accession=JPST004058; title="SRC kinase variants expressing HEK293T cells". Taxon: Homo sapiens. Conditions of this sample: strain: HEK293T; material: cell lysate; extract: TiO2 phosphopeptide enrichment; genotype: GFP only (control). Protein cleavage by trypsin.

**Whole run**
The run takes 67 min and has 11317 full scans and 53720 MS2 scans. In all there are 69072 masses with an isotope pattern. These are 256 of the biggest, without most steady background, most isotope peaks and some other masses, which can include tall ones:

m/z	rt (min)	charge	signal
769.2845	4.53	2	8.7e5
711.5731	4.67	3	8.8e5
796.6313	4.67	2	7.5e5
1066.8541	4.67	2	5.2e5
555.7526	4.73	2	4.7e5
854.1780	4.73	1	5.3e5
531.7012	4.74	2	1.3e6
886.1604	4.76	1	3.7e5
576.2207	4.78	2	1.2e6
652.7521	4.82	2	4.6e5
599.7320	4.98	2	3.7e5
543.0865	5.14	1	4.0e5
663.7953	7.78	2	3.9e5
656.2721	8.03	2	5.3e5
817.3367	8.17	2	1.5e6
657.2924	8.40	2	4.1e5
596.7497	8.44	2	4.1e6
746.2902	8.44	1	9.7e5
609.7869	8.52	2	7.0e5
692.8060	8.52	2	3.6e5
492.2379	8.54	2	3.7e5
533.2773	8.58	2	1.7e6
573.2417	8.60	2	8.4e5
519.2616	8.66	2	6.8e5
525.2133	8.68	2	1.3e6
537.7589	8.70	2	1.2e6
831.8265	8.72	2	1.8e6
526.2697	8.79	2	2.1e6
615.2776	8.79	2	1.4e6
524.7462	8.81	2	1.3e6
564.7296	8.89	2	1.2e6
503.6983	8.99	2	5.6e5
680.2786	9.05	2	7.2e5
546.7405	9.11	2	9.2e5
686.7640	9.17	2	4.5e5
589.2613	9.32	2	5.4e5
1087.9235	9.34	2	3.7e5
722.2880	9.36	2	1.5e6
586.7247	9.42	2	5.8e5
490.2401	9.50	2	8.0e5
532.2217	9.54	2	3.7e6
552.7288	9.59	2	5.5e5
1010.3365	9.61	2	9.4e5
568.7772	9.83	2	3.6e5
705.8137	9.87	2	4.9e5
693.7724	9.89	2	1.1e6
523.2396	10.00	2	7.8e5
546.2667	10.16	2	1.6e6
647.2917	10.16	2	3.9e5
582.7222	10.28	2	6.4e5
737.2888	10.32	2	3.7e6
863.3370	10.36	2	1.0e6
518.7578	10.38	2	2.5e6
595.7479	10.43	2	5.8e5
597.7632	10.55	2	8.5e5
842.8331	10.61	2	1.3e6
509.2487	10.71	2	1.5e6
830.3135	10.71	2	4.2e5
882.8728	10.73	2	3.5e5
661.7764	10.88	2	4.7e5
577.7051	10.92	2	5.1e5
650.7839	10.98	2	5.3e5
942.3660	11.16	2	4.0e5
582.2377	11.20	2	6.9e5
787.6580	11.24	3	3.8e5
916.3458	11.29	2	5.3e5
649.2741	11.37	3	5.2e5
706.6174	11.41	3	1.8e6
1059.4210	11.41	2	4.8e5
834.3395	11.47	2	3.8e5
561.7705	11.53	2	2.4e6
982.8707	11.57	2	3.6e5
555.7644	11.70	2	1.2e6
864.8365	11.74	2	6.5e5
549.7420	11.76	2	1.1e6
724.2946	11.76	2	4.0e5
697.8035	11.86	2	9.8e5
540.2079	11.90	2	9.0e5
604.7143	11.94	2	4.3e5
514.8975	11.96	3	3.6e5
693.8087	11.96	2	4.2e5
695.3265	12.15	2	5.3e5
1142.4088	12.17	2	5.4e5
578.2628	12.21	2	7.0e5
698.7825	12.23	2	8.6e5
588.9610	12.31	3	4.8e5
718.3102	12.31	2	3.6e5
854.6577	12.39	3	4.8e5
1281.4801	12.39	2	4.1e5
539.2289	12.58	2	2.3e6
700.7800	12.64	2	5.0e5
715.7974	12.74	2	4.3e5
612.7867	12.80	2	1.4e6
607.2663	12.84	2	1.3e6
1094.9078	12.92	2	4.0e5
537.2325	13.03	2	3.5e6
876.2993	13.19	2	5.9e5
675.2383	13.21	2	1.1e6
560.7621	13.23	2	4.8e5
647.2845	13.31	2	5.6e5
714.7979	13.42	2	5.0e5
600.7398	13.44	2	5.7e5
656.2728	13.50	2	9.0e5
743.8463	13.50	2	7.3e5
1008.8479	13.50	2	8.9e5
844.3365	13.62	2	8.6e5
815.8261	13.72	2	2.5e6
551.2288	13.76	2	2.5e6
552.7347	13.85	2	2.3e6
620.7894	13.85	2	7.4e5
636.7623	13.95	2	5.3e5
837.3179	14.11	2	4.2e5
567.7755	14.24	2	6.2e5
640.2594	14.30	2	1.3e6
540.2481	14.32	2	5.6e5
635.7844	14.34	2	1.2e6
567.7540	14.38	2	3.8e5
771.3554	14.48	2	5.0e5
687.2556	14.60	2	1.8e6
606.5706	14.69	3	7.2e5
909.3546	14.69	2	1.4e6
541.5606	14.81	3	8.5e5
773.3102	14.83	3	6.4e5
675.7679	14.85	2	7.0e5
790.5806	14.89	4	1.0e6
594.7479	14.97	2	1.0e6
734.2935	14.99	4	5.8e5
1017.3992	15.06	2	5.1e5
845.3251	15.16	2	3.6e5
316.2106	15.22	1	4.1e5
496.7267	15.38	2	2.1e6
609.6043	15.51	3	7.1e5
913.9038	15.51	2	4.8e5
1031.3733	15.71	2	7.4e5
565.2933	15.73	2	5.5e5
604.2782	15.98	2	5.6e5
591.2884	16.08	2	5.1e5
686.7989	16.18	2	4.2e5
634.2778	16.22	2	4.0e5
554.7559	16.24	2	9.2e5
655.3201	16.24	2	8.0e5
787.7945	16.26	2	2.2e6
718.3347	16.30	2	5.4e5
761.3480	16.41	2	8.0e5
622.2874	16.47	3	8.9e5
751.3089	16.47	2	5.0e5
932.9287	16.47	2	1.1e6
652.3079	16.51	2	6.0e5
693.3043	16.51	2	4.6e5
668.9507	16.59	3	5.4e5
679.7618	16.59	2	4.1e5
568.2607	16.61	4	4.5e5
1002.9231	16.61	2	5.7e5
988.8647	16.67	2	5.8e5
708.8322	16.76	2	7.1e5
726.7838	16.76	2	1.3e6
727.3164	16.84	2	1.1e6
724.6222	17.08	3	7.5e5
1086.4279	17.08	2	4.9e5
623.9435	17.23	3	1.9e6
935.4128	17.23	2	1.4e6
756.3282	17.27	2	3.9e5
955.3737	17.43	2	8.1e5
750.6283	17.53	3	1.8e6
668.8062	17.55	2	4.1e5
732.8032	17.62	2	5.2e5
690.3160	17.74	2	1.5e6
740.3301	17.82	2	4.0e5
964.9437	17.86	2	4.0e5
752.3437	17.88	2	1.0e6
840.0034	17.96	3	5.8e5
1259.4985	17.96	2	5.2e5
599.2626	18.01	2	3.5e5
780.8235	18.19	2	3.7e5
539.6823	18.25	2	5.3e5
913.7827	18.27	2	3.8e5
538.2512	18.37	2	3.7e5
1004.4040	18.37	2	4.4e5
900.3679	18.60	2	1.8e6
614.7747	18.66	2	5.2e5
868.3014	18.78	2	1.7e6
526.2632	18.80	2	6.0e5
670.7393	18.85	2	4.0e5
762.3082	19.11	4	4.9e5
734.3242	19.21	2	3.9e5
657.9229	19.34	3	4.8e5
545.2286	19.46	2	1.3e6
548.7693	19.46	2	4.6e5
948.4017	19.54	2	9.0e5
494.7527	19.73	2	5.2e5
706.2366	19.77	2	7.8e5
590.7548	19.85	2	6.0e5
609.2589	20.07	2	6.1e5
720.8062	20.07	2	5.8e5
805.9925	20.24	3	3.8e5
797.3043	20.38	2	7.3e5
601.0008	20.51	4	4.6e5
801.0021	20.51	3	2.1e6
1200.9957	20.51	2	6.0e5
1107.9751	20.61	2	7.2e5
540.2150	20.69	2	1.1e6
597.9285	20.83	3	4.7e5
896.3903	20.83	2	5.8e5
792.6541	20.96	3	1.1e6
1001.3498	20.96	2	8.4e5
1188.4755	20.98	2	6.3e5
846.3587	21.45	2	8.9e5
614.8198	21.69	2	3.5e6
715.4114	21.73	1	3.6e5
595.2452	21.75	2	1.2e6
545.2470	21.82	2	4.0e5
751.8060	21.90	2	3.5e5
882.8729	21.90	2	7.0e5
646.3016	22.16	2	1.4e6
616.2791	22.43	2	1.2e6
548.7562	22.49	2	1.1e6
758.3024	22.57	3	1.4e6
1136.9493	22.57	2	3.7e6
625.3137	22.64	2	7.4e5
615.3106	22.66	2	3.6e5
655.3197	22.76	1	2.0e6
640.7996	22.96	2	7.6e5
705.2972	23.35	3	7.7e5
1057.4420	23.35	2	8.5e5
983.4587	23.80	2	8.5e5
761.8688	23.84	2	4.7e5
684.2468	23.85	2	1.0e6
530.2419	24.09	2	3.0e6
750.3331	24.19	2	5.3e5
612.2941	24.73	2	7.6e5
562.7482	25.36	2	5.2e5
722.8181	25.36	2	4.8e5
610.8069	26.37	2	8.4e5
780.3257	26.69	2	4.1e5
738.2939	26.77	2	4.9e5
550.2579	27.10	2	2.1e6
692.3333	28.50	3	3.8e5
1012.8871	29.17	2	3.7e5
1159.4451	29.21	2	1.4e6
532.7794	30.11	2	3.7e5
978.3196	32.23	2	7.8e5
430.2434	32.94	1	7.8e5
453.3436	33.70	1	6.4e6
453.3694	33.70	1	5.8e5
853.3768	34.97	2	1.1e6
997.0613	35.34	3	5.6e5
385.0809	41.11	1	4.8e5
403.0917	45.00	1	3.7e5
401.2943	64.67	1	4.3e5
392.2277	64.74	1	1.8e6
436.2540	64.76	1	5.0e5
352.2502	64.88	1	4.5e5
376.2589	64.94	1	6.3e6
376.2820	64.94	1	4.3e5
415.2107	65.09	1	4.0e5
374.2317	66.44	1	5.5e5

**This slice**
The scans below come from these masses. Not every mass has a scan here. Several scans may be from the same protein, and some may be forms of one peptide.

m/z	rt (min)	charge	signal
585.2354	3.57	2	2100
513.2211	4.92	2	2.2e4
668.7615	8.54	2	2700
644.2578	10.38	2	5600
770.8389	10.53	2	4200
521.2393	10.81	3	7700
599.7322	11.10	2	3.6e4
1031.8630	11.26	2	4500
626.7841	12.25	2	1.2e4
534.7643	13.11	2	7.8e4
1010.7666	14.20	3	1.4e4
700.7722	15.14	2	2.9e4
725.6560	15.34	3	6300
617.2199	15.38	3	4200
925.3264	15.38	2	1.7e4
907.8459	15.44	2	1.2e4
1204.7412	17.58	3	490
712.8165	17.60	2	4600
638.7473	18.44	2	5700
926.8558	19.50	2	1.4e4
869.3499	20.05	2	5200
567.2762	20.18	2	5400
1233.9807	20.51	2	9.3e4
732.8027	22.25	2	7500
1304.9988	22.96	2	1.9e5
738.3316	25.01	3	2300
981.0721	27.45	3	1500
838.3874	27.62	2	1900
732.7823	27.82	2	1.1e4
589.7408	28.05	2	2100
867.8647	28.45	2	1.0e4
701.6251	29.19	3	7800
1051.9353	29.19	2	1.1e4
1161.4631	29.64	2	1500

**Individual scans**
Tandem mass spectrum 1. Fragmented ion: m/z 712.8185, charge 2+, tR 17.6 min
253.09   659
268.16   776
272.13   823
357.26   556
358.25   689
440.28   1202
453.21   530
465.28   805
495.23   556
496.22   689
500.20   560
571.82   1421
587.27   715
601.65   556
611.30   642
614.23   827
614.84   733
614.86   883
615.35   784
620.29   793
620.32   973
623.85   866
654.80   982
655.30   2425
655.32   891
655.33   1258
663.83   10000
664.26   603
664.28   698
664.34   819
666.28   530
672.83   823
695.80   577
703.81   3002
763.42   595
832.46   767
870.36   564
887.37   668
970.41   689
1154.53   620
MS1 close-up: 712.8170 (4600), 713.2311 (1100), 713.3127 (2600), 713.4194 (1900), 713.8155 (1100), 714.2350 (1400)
Best hit: DHIES[Phospho]PKT[Phospho]PIK [99%]
Protein: Calmodulin-regulated spectrin-associated protein 2 (CAMSAP2, Q08AD1)
Annotation: y6 = 763.42, y10 2+ = 655.30, b2 = 253.09, b4 = 495.23, b7 = 887.37, y4-H3PO4 = 440.28, y9-H2O = 1154.53, b8-H3PO4 = 970.41, parent-H3PO4 2+ = 663.83, parent-H2O 2+ = 703.81

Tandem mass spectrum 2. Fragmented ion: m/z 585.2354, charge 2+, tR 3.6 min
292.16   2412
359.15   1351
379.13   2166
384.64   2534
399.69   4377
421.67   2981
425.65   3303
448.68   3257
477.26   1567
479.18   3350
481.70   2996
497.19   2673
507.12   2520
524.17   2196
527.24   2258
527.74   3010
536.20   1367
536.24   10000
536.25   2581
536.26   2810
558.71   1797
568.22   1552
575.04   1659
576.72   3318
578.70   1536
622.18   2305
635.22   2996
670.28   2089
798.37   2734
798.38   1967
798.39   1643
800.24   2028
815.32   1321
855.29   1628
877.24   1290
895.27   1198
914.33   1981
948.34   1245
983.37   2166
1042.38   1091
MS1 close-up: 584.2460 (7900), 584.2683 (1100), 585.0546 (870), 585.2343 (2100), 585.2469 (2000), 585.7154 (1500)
Best hit: WSHS[Phospho]DSDKK [95%]
Protein: Corepressor interacting with RBPJ 1 (CIR1, Q86X95)
Annotation: y4 = 477.26, y7 2+ = 448.68, y8 = 983.37, b7 = 895.27, y7-H3PO4 = 798.37, y7-H3PO4 2+ = 399.69, b7-H2O = 877.24, parent-H3PO4 2+ = 536.25, parent-NH3 2+ = 576.72, internal SHS[Phospho]D = 507.12

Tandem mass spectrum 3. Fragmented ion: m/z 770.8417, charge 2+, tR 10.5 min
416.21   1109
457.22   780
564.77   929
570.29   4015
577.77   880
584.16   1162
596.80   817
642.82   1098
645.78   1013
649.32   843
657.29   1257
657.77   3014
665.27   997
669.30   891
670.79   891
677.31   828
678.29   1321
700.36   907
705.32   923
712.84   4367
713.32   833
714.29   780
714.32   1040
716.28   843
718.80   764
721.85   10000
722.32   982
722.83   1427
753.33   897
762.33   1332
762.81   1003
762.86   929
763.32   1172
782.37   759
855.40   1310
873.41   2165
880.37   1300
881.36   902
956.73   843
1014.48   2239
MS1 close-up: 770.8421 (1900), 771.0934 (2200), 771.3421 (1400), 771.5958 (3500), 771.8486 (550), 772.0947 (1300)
Best hit: INSTAT[Phospho]PDQDRDK [85%] / something else [15%]
Protein: STE20-like serine/threonine-protein kinase (SLK, Q9H2G2)
Annotation: y7 = 873.41, y12 2+ = 714.29, b4 = 416.21, y7-H2O = 855.40, y10-H3PO4 2+ = 564.77, b6-H3PO4 = 570.29, b8-H3PO4 = 782.37, parent-H3PO4 2+ = 721.85, parent-NH3 2+ = 762.33

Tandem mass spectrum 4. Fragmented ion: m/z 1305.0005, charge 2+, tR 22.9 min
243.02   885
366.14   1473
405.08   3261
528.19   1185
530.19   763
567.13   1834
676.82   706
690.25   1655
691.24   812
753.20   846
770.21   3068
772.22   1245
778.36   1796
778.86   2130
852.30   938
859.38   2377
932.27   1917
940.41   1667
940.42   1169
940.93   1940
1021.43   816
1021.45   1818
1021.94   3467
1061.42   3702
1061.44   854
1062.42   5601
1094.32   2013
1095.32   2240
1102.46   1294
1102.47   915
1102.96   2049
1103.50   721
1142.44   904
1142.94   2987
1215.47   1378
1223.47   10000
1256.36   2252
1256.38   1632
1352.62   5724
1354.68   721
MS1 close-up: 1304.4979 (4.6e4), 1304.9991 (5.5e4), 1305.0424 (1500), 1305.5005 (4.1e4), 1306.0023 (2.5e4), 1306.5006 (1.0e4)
Best hit: unidentified

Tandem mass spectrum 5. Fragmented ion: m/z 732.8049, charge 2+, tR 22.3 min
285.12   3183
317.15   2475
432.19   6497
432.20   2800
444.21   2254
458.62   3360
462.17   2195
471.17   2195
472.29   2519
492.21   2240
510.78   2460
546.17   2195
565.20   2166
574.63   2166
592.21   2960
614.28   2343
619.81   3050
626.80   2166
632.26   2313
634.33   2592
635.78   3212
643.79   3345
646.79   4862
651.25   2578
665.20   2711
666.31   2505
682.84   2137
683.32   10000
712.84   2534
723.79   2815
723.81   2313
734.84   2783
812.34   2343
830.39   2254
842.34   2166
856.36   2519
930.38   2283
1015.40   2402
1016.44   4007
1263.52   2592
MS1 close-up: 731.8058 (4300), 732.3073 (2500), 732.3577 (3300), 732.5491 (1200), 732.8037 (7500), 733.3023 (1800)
Best hit: NSTFSASGET[Phospho]VER [55%] / NSTFSAS[Phospho]GETVER [25%] / NSTFS[Phospho]ASGETVER [5%]
The doubt is over which residue is modified.
Protein: Serine/threonine-protein kinase WNK3 (WNK3, Q9BYP7)
Annotation under the best match: y9 = 1015.40, y11 = 1263.52, y11 2+ = 632.26, y8-H3PO4 = 830.39, y12-H3PO4 2+ = 626.80, b3-H2O = 285.12, b4-H2O = 432.19, parent-H2O 2+ = 723.79

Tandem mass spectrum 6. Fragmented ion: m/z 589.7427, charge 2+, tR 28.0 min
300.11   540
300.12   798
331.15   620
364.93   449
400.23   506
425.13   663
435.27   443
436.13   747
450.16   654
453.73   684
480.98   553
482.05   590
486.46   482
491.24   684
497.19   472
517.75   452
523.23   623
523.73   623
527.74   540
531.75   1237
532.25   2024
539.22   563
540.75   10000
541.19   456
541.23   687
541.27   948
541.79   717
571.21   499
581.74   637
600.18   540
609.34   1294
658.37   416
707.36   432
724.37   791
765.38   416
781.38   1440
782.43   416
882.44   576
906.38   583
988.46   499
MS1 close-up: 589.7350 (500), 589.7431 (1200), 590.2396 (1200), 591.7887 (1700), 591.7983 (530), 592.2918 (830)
Best hit: S[Phospho]ETGDSSIFR [95%]
Protein: Signal-induced proliferation-associated 1-like protein 1 (SIPA1L1, O43166)
Annotation: y3 = 435.27, y5 = 609.34, y6 = 724.37, y7 = 781.38, y8 = 882.44, b3-H3PO4 = 300.12, b9-H3PO4 = 906.38, parent-H3PO4 2+ = 540.75

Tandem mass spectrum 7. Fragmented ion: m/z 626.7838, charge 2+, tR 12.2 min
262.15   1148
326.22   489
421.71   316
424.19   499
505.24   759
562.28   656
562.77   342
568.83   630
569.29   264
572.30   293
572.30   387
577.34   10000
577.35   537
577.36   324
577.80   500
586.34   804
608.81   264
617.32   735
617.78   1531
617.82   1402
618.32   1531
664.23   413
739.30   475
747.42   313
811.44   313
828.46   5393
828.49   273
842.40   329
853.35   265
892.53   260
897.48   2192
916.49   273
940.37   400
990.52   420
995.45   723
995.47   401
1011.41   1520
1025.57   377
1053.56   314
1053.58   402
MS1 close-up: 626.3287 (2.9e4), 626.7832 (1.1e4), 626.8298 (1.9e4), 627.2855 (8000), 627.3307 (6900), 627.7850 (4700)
Best hit: QIASNS[Phospho]PGSSPK [90%]
Protein: Protein TANC1 (TANC1, Q9C0D5)
Annotation: y6 = 572.30, y7 = 739.30, y8 = 853.35, y9 = 940.37, y10 = 1011.41, y9-H3PO4 = 842.40, y9-H3PO4 2+ = 421.71, b6-NH3 = 664.23, parent-H3PO4 2+ = 577.80, parent-H2O 2+ = 617.78

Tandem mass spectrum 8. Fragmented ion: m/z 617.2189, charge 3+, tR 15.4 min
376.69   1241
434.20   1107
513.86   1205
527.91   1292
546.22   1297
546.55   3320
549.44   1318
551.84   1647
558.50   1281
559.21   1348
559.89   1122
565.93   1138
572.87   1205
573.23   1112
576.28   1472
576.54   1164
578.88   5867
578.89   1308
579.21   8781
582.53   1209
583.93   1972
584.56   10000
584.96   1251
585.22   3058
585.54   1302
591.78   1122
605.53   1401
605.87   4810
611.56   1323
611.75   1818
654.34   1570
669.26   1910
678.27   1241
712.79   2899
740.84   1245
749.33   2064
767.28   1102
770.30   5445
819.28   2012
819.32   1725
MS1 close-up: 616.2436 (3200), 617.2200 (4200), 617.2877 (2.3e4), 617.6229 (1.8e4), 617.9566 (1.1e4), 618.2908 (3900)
Best hit: DPDS[Phospho]DEDEDYERER [90%]
Protein: Splicing factor 45 (RBM17, Q96I25)
Annotation: y5 2+ = 376.69, y6 2+ = 434.20, y10 2+ = 678.27, y12 2+ = 819.28, y13 3+ = 578.88, y9-H2O 2+ = 611.75, y10-H2O 2+ = 669.26, y11-H3PO4 2+ = 712.79, y12-H3PO4 2+ = 770.30, parent-H3PO4 3+ = 584.56, y13 3+ isotope = 579.21

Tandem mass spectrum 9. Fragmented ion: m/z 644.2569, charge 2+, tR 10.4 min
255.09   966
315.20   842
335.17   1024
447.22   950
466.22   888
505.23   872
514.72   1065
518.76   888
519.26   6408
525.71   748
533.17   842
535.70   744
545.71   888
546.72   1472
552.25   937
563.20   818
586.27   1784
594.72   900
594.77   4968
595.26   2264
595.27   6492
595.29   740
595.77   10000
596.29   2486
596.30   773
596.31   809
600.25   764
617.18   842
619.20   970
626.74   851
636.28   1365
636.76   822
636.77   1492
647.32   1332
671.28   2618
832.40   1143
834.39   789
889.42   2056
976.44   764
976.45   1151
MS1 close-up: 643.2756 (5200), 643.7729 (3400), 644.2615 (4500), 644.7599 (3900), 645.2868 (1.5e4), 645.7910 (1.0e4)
Best hit: S[Phospho]GSSGGQQPSGMK [65%] / SGS[Phospho]SGGQQPSGMK [30%]
The doubt is over which residue is modified.
Protein: MICOS complex subunit MIC25 (CHCHD6, Q9BRQ6)
Annotation under the best match: y3 = 335.17, y5 = 519.26, y6 = 647.32, y8 = 832.40, y9 = 889.42, y10 = 976.45, y12-NH3 2+ = 552.25, b8-H3PO4 = 671.28, parent-H3PO4 2+ = 595.26

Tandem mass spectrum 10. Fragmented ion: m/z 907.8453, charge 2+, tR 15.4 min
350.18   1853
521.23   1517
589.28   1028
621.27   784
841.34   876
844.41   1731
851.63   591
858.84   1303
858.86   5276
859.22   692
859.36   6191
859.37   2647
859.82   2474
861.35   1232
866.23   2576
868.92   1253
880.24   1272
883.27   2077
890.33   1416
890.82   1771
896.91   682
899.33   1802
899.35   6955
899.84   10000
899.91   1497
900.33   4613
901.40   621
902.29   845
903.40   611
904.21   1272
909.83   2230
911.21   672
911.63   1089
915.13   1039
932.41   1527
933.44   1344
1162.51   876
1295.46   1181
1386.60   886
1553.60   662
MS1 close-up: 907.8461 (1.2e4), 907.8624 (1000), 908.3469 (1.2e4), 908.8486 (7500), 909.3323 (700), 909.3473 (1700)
Best hit: C[Carbamidomethyl]TS[Phospho]HSETPTVDDEEK [70%] / C[Carbamidomethyl]TSHS[Phospho]ETPTVDDEEK [10%] / C[Carbamidomethyl]T[Phospho]SHSETPTVDDEEK [5%]
The doubt is over which residue is modified.
Protein: Supervillin (SVIL, O95425)
Annotation under the best match: y8 = 932.41, y10 = 1162.51, y12 = 1386.60, y13 = 1553.60, b7 = 883.27, b11 = 1295.46, parent-H3PO4 2+ = 858.86, parent-NH3 2+ = 899.33, parent-H3PO4 2+ isotope = 859.36

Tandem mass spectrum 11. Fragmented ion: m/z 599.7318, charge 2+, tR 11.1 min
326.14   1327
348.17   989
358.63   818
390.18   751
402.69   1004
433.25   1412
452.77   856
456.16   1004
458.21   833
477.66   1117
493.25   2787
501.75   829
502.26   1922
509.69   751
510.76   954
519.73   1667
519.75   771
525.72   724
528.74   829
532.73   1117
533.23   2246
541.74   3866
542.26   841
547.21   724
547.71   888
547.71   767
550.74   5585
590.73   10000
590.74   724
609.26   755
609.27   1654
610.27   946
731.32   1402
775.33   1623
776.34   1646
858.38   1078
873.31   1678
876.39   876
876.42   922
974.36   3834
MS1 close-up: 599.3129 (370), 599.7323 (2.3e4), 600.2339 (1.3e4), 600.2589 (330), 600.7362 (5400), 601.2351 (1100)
Best hit: SHTPS[Phospho]PTS[Phospho]PK [70%] / SHTPS[Phospho]PT[Phospho]SPK [15%]
The doubt is over which residue is modified.
Protein: Adenylyl cyclase-associated protein 2 (CAP2, P40123)
Annotation under the best match: y5 = 609.26, y7 = 873.31, y8 = 974.36, b3 = 326.14, y7-H3PO4 = 775.33, y8-H3PO4 = 876.39, y9-H2O 2+ = 547.21, y9-NH3 2+ = 547.71, parent-H3PO4 2+ = 550.74, parent-H2O 2+ = 590.73

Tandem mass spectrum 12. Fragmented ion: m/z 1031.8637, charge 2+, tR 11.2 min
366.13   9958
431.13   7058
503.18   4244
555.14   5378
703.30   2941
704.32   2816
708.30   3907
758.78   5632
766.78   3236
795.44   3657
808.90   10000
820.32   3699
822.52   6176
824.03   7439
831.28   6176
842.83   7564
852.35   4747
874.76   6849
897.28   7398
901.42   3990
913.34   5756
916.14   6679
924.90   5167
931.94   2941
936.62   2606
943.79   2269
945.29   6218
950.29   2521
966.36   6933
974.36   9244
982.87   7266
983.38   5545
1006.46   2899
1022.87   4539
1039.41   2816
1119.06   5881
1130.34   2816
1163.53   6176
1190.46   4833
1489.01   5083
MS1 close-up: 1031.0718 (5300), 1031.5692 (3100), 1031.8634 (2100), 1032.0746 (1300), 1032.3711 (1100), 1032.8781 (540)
Best hit: VTSDYHS[Phospho]GSSSS[Phospho]DEETSK [15%] / VTSDYHS[Phospho]GS[Phospho]SSSDEETSK [10%] / VTSDYHS[Phospho]GSS[Phospho]SSDEETSK [10%] / VTSDYHS[Phospho]GSSSSDEETS[Phospho]K [5%] / something else [60%]
The doubt is over which residue is modified.
Protein: Protein BTG3 (BTG3, Q14201), if the peptide is right
Annotation under the best match: y6 = 708.30, b6 = 703.30, parent-H3PO4 2+ = 982.87, parent-H2O 2+ = 1022.87

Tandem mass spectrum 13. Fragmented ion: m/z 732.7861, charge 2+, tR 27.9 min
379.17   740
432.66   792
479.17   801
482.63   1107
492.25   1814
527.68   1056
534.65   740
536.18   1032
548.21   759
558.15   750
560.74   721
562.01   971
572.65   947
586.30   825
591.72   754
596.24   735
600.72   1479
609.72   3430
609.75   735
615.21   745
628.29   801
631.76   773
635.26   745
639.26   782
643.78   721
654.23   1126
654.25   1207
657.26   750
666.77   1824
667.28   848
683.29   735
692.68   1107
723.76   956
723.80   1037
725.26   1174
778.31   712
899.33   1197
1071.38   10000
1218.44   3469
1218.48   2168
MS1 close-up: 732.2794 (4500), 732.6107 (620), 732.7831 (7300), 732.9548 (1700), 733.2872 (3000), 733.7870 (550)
Best hit: RNS[Phospho]SEASSGDFLD [20%] / RNSS[Phospho]EASSGDFLD [20%] / something else [60%]
The doubt is over which residue is modified.
Protein: Jupiter microtubule associated homolog 1 (JPT1, Q9UK76), if the peptide is right
Annotation under the best match: b5 = 654.23, b6 = 725.26, b8 = 899.33, b10 = 1071.38, b10 2+ = 536.18, b11 = 1218.44, b11 2+ = 609.72, y6-H2O = 635.26, b10-NH3 2+ = 527.68, b11-H3PO4 2+ = 560.74, b11-H2O 2+ = 600.72, b12-H2O 2+ = 657.26

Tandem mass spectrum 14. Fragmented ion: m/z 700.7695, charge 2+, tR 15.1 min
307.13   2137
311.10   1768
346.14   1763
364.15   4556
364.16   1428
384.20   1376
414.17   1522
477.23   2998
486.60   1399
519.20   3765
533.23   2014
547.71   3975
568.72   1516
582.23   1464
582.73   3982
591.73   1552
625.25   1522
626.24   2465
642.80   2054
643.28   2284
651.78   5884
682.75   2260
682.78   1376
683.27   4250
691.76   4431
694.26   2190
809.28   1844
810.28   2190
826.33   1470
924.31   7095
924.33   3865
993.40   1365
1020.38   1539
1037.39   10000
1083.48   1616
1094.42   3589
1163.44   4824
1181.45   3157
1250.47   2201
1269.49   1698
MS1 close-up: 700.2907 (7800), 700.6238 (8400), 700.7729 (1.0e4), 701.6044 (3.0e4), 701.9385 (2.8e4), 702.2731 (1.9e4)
Best hit: RSAS[Phospho]PDDDLGSSN [90%] / RS[Phospho]ASPDDDLGSSN [10%]
The doubt is over which residue is modified.
Protein: Small acidic protein (SMAP, O00193)
Annotation under the best match: y3 = 307.13, y4 = 364.15, y5 = 477.23, b6 = 694.26, b7 = 809.28, b8 = 924.31, b9 = 1037.39, b9 2+ = 519.20, b10 = 1094.42, b10 2+ = 547.71, b11 = 1181.45, y4-H2O = 346.14, b4-H3PO4 = 384.20, b8-H3PO4 = 826.33, b9-NH3 = 1020.38, b11-H3PO4 = 1083.48, b11-H2O = 1163.44, b11-H2O 2+ = 582.23, b12-H2O = 1250.47, b12-NH3 2+ = 626.24, parent-H3PO4 2+ = 651.78, parent-H2O 2+ = 691.76

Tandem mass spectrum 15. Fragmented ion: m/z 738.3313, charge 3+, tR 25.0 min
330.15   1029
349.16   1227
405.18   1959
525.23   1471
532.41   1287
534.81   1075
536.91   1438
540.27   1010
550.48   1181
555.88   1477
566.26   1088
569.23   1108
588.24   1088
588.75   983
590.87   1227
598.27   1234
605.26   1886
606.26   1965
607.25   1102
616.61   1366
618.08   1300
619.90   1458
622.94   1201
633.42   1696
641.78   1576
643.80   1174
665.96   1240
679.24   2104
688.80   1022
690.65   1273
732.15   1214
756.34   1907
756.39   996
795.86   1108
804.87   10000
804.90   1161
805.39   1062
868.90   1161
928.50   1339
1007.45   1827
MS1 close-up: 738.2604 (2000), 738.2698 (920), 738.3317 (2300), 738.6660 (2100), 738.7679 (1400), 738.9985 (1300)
Best hit: EAFEQPQTSSTPPRDLDS[Phospho]K [80%] / EAFEQPQTSST[Phospho]PPRDLDSK [5%] / something else [15%]
The doubt is over which residue is modified.
Protein: Dual specificity mitogen-activated protein kinase kinase 6 (MAP2K6, P52564)
Annotation under the best match: y8 = 1007.45, y10 2+ = 598.27, y11 2+ = 641.78, y13 2+ = 756.34, y14 2+ = 804.87, y15 2+ = 868.90, b5 = 605.26, y14-H2O 2+ = 795.86, internal FEQ = 405.18

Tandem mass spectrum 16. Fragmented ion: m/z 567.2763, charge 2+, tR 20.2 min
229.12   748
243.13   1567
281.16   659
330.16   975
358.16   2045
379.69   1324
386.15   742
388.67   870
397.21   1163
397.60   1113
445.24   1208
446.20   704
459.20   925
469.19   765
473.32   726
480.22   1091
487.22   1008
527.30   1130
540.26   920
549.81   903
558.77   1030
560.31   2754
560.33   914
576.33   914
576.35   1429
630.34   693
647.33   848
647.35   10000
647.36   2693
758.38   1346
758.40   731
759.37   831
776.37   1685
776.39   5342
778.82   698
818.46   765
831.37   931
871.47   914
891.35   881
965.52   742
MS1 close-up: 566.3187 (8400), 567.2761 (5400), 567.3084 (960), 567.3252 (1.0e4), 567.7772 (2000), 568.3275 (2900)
Best hit: EDLESSGLQR [99%]
Protein: Jupiter microtubule associated homolog 1 (JPT1, Q9UK76)
Annotation: y5 = 560.31, y6 = 647.35, y7 = 776.39, y8 2+ = 445.24, b3 = 358.16, b8 = 831.37, y7-H2O = 758.38, y7-NH3 = 759.37, y7-H2O 2+ = 379.69, y8-H2O = 871.47, b4-H2O = 469.19, a3 = 330.16, parent-NH3 2+ = 558.77, internal DL = 229.12, internal LE = 243.13

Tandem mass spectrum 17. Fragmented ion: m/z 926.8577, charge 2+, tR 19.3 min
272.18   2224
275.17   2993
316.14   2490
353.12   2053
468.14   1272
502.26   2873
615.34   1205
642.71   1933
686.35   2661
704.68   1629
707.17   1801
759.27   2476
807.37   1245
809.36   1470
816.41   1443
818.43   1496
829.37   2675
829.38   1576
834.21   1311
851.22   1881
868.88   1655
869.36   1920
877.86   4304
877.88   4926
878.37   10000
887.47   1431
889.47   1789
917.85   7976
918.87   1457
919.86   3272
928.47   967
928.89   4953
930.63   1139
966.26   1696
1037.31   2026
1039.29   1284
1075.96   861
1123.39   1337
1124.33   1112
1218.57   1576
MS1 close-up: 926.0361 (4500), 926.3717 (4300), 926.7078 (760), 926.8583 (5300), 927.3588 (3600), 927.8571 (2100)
Best hit: KGS[Phospho]DS[Phospho]DTDASNLETPR [95%]
Protein: Transcription factor Sp9 (SP9, P0CG40)
Annotation: y4 = 502.26, y5 = 615.34, y7 = 816.41, y8 = 887.47, y11 = 1218.57, b3 = 353.12, b4 = 468.14, b7 = 851.22, b8 = 966.26, b10 = 1124.33, b7-NH3 = 834.21, parent-H3PO4 2+ = 877.86, parent-H2O 2+ = 917.85

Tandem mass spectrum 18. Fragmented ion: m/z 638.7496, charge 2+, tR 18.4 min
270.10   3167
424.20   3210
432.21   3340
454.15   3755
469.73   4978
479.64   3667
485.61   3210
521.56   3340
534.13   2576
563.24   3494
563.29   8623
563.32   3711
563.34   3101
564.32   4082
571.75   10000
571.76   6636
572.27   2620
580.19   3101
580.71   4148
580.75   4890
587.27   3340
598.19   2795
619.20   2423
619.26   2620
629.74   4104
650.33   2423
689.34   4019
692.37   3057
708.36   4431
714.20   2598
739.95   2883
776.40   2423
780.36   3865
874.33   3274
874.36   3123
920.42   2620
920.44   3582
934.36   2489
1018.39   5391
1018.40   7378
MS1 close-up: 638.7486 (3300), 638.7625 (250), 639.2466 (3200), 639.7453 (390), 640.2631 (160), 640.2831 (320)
Best hit: EEGSS[Phospho]GSGPSFR [70%] / EEGSSGS[Phospho]GPSFR [15%] / EEGS[Phospho]SGSGPSFR [5%]
The doubt is over which residue is modified.
Protein: M-phase inducer phosphatase 3 (CDC25C, P30307)
Annotation under the best match: y5 = 563.29, y6 = 650.33, y8 = 874.36, y10 = 1018.40, b7 = 714.20, y7-H2O = 689.34, y9-H3PO4 2+ = 432.21, y10-H3PO4 = 920.42, parent-H2O 2+ = 629.74

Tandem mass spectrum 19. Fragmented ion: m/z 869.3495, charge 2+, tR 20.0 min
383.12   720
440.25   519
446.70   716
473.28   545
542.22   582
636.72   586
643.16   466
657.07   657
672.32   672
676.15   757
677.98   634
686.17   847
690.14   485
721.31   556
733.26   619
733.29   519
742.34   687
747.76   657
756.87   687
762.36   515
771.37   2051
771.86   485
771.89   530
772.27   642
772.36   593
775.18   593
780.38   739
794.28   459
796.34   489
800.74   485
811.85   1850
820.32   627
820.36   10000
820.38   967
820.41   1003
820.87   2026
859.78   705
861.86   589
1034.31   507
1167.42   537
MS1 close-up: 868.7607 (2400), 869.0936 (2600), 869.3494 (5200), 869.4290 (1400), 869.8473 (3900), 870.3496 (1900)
Best hit: S[Phospho]SGGREDLESS[Phospho]GLQR [20%] / SS[Phospho]GGREDLESS[Phospho]GLQR [15%] / S[Phospho]SGGREDLES[Phospho]SGLQR [10%] / SS[Phospho]GGREDLES[Phospho]SGLQR [10%] / something else [45%]
The doubt is over which residue is modified.
Protein: Jupiter microtubule associated homolog 1 (JPT1, Q9UK76), if the peptide is right
Annotation under the best match: y4 = 473.28, y13 2+ = 742.34, b11-H3PO4 = 1167.42, b14-H3PO4 2+ = 733.29, parent-H3PO4 2+ = 820.36

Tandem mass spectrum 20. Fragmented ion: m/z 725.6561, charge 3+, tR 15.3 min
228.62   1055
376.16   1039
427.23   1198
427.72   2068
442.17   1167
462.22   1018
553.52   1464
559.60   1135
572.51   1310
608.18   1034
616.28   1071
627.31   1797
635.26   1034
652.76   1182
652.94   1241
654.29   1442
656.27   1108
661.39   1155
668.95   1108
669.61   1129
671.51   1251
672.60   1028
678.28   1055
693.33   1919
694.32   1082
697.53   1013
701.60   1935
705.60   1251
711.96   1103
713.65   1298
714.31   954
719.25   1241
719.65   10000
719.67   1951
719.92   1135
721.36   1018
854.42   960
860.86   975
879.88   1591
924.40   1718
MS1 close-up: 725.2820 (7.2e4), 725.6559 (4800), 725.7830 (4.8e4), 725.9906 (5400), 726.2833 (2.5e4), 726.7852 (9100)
Best hit: ESLSTHTSPSQSPNSVHGS[Phospho]R [30%] / ESLSTHTSPSQS[Phospho]PNSVHGSR [10%] / ESLSTHTSPSQSPNS[Phospho]VHGSR [10%] / something else [50%]
The doubt is over which residue is modified.
Protein: Rabenosyn-5 (RBSN, Q9H1K0), if the peptide is right
Annotation under the best match: y5 = 635.26, y16 2+ = 879.88, parent-H2O 3+ = 719.65

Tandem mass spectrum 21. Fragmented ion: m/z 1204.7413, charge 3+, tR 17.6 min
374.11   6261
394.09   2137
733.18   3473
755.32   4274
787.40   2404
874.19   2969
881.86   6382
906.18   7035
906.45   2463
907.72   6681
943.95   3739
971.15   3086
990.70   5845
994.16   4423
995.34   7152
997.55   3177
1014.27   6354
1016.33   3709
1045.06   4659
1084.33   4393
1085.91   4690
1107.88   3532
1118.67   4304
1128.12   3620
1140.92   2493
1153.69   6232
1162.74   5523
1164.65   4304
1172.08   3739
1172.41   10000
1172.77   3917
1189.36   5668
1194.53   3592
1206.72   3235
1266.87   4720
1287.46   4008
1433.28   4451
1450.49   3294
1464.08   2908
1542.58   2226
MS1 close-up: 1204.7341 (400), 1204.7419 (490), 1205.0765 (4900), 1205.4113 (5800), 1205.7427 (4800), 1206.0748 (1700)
Best hit: no peptide assigned

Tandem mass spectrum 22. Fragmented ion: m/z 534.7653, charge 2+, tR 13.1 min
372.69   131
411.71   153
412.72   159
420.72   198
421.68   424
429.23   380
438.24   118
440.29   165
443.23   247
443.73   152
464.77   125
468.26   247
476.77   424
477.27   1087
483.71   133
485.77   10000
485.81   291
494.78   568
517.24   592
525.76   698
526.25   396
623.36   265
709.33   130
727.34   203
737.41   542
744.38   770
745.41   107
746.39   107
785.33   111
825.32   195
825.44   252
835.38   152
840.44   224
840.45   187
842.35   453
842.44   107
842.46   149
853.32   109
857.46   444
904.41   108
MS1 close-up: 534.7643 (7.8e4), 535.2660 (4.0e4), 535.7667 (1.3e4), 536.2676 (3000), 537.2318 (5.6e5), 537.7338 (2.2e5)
Best hit: LLGRNS[Phospho]NSK [98%]
Protein: Cold shock domain-containing protein E1 (CSDE1, O75534)
Annotation: y6 = 785.33, y7 = 842.35, y7 2+ = 421.68, b4 = 440.29, b7 = 835.38, y7-H3PO4 = 744.38, y7-NH3 = 825.32, y7-H3PO4 2+ = 372.69, y8-H3PO4 = 857.46, y8-H3PO4 2+ = 429.23, b6-H3PO4 = 623.36, b7-H3PO4 = 737.41, b8-H3PO4 2+ = 412.72, parent-H3PO4 2+ = 485.77, parent-H2O 2+ = 525.76, parent-NH3 2+ = 526.25

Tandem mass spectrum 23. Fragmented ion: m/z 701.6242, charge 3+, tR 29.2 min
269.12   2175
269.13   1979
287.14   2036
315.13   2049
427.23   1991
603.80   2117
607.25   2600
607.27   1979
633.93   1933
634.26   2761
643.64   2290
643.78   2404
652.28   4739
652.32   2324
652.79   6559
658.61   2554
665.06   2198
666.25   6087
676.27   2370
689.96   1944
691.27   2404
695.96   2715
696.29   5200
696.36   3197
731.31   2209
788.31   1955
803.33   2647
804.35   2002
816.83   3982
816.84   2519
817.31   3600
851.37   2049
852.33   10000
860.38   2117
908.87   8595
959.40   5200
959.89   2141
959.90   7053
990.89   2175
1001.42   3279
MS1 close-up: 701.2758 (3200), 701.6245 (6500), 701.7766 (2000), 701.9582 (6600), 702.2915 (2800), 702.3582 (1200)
Best hit: NATLAWDSSHSS[Phospho]IQNS[Phospho]PK [35%] / NATLAWDSSHS[Phospho]SIQNS[Phospho]PK [20%] / NATLAWDSS[Phospho]HSSIQNS[Phospho]PK [15%] / NATLAWDS[Phospho]SHSSIQNS[Phospho]PK [15%]
The doubt is over which residue is modified.
Protein: ATP-binding cassette sub-family C member 5 (ABCC5, O15440)
Annotation under the best match: y11 2+ = 666.25, y14 2+ = 852.33, y15 2+ = 908.87, y16 2+ = 959.40, b3 = 287.14, y4-H3PO4 = 427.23, y14-H3PO4 2+ = 803.33, b3-H2O = 269.12, parent-NH3 3+ = 695.96, parent-NH3 3+ isotope = 696.29, y16 2+ isotope = 959.90

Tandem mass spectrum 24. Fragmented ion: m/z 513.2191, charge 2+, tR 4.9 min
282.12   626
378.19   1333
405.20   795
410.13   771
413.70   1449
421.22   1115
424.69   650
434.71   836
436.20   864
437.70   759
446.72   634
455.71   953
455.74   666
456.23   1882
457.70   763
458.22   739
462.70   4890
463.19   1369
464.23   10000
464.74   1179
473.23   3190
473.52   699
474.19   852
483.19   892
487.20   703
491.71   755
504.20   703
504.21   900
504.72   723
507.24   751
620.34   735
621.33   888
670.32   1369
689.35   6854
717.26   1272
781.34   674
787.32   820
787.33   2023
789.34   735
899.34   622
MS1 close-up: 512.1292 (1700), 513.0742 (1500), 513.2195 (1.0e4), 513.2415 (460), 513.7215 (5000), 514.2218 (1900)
Best hit: THS[Phospho]IESSGK [99%]
Protein: Dual specificity mitogen-activated protein kinase kinase 4 (MAP2K4, P45985)
Annotation: y4 = 378.19, y5 = 507.24, y6 = 620.34, y7 = 787.33, y8 2+ = 462.70, y7-H3PO4 = 689.35, y8-H3PO4 2+ = 413.70, b4-H3PO4 = 421.22, b6-H2O = 717.26, b8-H3PO4 = 781.34, parent-H3PO4 2+ = 464.23, parent-H2O 2+ = 504.21

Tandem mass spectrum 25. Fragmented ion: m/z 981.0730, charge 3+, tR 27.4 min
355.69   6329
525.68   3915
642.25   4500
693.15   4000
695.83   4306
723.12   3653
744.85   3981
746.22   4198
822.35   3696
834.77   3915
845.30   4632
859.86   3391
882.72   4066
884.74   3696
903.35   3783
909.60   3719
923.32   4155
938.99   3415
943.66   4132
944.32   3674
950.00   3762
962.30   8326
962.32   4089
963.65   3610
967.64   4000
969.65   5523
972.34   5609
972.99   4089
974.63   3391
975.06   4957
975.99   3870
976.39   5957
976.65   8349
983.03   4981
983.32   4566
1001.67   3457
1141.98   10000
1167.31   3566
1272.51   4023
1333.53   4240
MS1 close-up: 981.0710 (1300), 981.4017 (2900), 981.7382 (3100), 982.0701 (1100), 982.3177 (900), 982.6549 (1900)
Best hit: EGDVEEPTDDSLPT[Phospho]TGDAGGREPMEEK [20%] / EGDVEEPTDDS[Phospho]LPTTGDAGGREPMEEK [15%] / EGDVEEPTDDSLPTT[Phospho]GDAGGREPMEEK [15%] / something else [50%]
The doubt is over which residue is modified.
Protein: General transcription factor 3C polypeptide 4 (GTF3C4, Q9UKN8), if the peptide is right
Annotation under the best match: y21 2+ = 1141.98, b25 2+ = 1333.53, y18-H2O 2+ = 976.39, parent-H2O 3+ = 975.06

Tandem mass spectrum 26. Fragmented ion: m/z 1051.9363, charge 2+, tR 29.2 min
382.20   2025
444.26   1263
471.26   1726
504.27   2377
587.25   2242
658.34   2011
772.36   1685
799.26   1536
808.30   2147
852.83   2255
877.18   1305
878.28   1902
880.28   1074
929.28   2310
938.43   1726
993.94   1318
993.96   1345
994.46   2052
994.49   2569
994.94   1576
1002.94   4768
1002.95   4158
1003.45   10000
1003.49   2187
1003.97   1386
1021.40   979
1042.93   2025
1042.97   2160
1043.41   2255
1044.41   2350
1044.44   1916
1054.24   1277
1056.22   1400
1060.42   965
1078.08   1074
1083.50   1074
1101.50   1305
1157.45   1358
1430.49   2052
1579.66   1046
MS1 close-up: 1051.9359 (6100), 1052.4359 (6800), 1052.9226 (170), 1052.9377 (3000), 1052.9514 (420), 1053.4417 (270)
Best hit: NATLAWDSSHSS[Phospho]IQNS[Phospho]PK [25%] / NATLAWDSSHS[Phospho]SIQNS[Phospho]PK [20%] / NATLAWDSSHS[Phospho]S[Phospho]IQNSPK [5%] / something else [50%]
The doubt is over which residue is modified.
Protein: ATP-binding cassette sub-family C member 5 (ABCC5, O15440), if the peptide is right
Annotation under the best match: y9 = 1157.45, b5 = 471.26, b7 = 772.36, b10 = 1083.50, y13-NH3 2+ = 808.30, b4-H2O = 382.20, parent-H3PO4 2+ = 1002.94, parent-H2O 2+ = 1042.93, parent-NH3 2+ = 1043.41

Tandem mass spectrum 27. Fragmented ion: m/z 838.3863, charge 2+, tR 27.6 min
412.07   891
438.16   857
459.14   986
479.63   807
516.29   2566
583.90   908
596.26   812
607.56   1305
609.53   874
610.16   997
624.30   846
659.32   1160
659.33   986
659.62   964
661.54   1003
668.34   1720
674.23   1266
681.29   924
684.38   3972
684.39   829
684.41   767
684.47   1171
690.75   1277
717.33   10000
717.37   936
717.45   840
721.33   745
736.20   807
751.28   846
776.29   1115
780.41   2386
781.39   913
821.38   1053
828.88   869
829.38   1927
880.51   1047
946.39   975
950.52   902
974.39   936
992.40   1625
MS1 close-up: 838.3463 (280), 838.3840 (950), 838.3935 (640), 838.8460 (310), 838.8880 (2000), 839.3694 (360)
Best hit: ELPDSSS[Phospho]PVPANNIR [60%] / ELPDSS[Phospho]SPVPANNIR [20%] / ELPDS[Phospho]SSPVPANNIR [10%]
The doubt is over which residue is modified.
Protein: Poly(A) polymerase gamma (PAPOLG, Q9BWT3)
Annotation under the best match: y4 = 516.29, y6 = 684.38, y8 = 880.51, y13 2+ = 717.33, b9 = 992.40, y13-H3PO4 2+ = 668.34, b9-H2O = 974.39, parent-H2O 2+ = 829.38

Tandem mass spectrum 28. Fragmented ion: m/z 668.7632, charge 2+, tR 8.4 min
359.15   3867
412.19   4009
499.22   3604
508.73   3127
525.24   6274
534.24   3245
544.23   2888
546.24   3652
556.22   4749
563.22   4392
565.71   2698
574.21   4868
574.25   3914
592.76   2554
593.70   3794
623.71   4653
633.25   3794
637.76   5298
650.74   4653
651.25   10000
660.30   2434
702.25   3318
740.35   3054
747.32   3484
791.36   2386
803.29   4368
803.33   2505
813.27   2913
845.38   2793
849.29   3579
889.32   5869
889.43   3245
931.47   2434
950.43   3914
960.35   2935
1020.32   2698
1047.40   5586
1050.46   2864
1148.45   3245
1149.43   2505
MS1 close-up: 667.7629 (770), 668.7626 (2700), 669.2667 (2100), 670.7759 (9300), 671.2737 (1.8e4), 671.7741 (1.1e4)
Best hit: STTSAS[Phospho]TSEEEK [40%] / STTSASTS[Phospho]EEEK [35%] / STTSAST[Phospho]SEEEK [15%]
The doubt is over which residue is modified.
Protein: NF-kappa-B-activating protein (NKAP, Q8N5F7)
Annotation under the best match: y4 = 534.24, y7 = 889.32, y8 = 960.35, y9 = 1047.40, y10 = 1148.45, b8 = 803.29, y7-H3PO4 = 791.36, y10-H3PO4 = 1050.46, y10-H2O 2+ = 565.71, b4-H2O = 359.15

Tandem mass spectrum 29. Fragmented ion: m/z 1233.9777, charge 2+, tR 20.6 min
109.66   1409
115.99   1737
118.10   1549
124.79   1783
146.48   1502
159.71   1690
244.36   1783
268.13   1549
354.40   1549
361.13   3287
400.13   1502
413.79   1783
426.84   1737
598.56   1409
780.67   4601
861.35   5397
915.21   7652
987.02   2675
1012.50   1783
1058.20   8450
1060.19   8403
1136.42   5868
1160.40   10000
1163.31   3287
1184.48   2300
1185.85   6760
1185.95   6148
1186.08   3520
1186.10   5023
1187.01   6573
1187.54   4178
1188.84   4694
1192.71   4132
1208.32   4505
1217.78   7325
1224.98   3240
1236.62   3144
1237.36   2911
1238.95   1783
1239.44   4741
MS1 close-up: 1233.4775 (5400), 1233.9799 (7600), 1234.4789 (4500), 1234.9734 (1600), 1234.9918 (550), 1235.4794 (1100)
Best hit: no confident match

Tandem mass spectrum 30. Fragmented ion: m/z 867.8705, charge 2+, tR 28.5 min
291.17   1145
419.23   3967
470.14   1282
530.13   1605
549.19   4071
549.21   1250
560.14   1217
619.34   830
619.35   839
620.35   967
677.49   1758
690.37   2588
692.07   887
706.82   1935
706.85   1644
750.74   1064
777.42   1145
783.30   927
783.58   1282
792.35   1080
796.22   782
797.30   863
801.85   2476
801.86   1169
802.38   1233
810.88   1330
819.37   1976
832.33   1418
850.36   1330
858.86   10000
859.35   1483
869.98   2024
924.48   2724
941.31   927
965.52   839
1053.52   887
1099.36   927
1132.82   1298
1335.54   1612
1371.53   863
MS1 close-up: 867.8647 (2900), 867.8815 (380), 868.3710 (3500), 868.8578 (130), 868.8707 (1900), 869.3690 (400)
Best hit: QPSSDS[Phospho]EFSASLAGSGK [60%] / QPSS[Phospho]DSEFSASLAGSGK [20%] / QPS[Phospho]SDSEFSASLAGSGK [15%]
The doubt is over which residue is modified.
Protein: Serine/threonine-protein kinase WNK3 (WNK3, Q9BYP7)
Annotation under the best match: y3 = 291.17, y5 = 419.23, y7 = 619.34, y8 = 690.37, y9 = 777.42, y10 = 924.48, y11 = 1053.52, y13 = 1335.54, b8-NH3 = 941.31, b10-NH3 = 1099.36, parent-H2O 2+ = 858.86, parent-NH3 2+ = 859.35

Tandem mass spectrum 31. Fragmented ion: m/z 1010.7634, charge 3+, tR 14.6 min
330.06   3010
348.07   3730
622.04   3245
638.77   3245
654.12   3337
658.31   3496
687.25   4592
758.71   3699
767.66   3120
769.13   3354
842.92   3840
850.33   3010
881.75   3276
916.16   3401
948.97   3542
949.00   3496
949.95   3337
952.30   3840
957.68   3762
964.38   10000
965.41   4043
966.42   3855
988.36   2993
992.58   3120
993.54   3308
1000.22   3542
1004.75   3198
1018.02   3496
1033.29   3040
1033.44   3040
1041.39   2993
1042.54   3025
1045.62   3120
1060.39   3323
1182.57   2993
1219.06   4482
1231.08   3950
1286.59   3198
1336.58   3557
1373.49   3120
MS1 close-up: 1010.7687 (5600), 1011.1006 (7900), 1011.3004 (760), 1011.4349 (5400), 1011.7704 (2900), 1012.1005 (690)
Best hit: unassigned

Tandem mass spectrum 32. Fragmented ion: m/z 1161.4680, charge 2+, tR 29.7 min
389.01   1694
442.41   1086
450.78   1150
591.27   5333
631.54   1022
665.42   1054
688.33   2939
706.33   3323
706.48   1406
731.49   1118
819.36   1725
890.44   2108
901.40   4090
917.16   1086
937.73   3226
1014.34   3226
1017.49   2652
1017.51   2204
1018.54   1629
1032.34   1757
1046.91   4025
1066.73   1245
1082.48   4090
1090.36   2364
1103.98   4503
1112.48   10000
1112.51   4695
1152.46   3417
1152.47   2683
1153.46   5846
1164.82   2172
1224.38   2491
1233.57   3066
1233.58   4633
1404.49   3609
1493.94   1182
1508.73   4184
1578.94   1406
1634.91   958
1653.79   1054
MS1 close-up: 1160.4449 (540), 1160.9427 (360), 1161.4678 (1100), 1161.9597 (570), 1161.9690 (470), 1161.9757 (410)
Best hit: NVVNYDNVVDTGS[Phospho]ETDEEDK [45%] / NVVNYDNVVDTGSET[Phospho]DEEDK [40%]
The doubt is over which residue is modified.
Protein: Zinc finger E-box-binding homeobox 2 (ZEB2, O60315)
Annotation under the best match: y8 = 1032.34, y12 = 1404.49, b7 = 819.36, b9 = 1017.51, b11 = 1233.57, y8-H2O = 1014.34, b8-NH3 = 901.40, parent-H3PO4 2+ = 1112.48, parent-H2O 2+ = 1152.46

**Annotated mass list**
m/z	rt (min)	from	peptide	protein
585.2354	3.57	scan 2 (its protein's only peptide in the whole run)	WSHS[Phospho]DSDKK	CIR1 (rests on one peptide)
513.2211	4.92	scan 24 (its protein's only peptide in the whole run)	THS[Phospho]IESSGK	MAP2K4 (rests on one peptide)
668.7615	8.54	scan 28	STTSAS[Phospho]TSEEEK (site uncertain)	NKAP
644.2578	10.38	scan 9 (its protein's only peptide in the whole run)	S[Phospho]GSSGGQQPSGMK (site uncertain)	CHCHD6 (rests on one peptide)
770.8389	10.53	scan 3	INSTAT[Phospho]PDQDRDK	SLK
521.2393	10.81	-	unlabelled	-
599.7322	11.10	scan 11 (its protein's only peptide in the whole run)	SHTPS[Phospho]PTS[Phospho]PK (site uncertain)	CAP2 (rests on one peptide)
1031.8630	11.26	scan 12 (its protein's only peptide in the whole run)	VTSDYHS[Phospho]GSSSS[Phospho]DEETSK (only a guess)	BTG3, if the peptide is right (rests on one peptide)
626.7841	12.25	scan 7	QIASNS[Phospho]PGSSPK	TANC1
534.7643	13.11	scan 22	LLGRNS[Phospho]NSK	CSDE1
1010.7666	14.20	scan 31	unlabelled	-
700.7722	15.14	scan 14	RSAS[Phospho]PDDDLGSSN (site uncertain)	SMAP
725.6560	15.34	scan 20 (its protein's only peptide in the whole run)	ESLSTHTSPSQSPNSVHGS[Phospho]R (only a guess)	RBSN, if the peptide is right (rests on one peptide)
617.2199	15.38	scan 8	DPDS[Phospho]DEDEDYERER	RBM17
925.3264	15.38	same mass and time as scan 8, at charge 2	DPDS[Phospho]DEDEDYERER	RBM17
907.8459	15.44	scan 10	C[Carbamidomethyl]TS[Phospho]HSETPTVDDEEK (site uncertain)	SVIL
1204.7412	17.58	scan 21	unlabelled	-
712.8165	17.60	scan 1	DHIES[Phospho]PKT[Phospho]PIK	CAMSAP2
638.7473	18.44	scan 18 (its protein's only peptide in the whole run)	EEGSS[Phospho]GSGPSFR (site uncertain)	CDC25C (rests on one peptide)
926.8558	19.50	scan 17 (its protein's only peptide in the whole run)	KGS[Phospho]DS[Phospho]DTDASNLETPR	SP9 (rests on one peptide)
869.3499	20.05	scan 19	S[Phospho]SGGREDLESS[Phospho]GLQR (only a guess)	JPT1, if the peptide is right
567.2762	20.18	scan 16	EDLESSGLQR	JPT1
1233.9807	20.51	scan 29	unlabelled	-
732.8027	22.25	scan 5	NSTFSASGET[Phospho]VER (site uncertain)	WNK3
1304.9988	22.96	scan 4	unlabelled	-
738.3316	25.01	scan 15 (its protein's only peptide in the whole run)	EAFEQPQTSSTPPRDLDS[Phospho]K (site uncertain)	MAP2K6 (rests on one peptide)
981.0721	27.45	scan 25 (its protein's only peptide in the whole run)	EGDVEEPTDDSLPT[Phospho]TGDAGGREPMEEK (only a guess)	GTF3C4, if the peptide is right (rests on one peptide)
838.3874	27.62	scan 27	ELPDSSS[Phospho]PVPANNIR (site uncertain)	PAPOLG
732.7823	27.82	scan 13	RNS[Phospho]SEASSGDFLD (only a guess)	JPT1, if the peptide is right
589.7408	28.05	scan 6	S[Phospho]ETGDSSIFR	SIPA1L1
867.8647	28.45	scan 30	QPSSDS[Phospho]EFSASLAGSGK (site uncertain)	WNK3
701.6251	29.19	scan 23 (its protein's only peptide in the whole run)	NATLAWDSSHSS[Phospho]IQNS[Phospho]PK (site uncertain)	ABCC5 (rests on one peptide)
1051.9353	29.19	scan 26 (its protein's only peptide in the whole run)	NATLAWDSSHSS[Phospho]IQNS[Phospho]PK (only a guess)	ABCC5, if the peptide is right (rests on one peptide)
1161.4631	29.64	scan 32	NVVNYDNVVDTGS[Phospho]ETDEEDK (site uncertain)	ZEB2

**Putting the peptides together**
- Scans 5 and 30: 2 peptides of Serine/threonine-protein kinase WNK3 (WNK3, Q9BYP7). These scans cover residues 43-55 and 1468-1484 of its 1800 residues.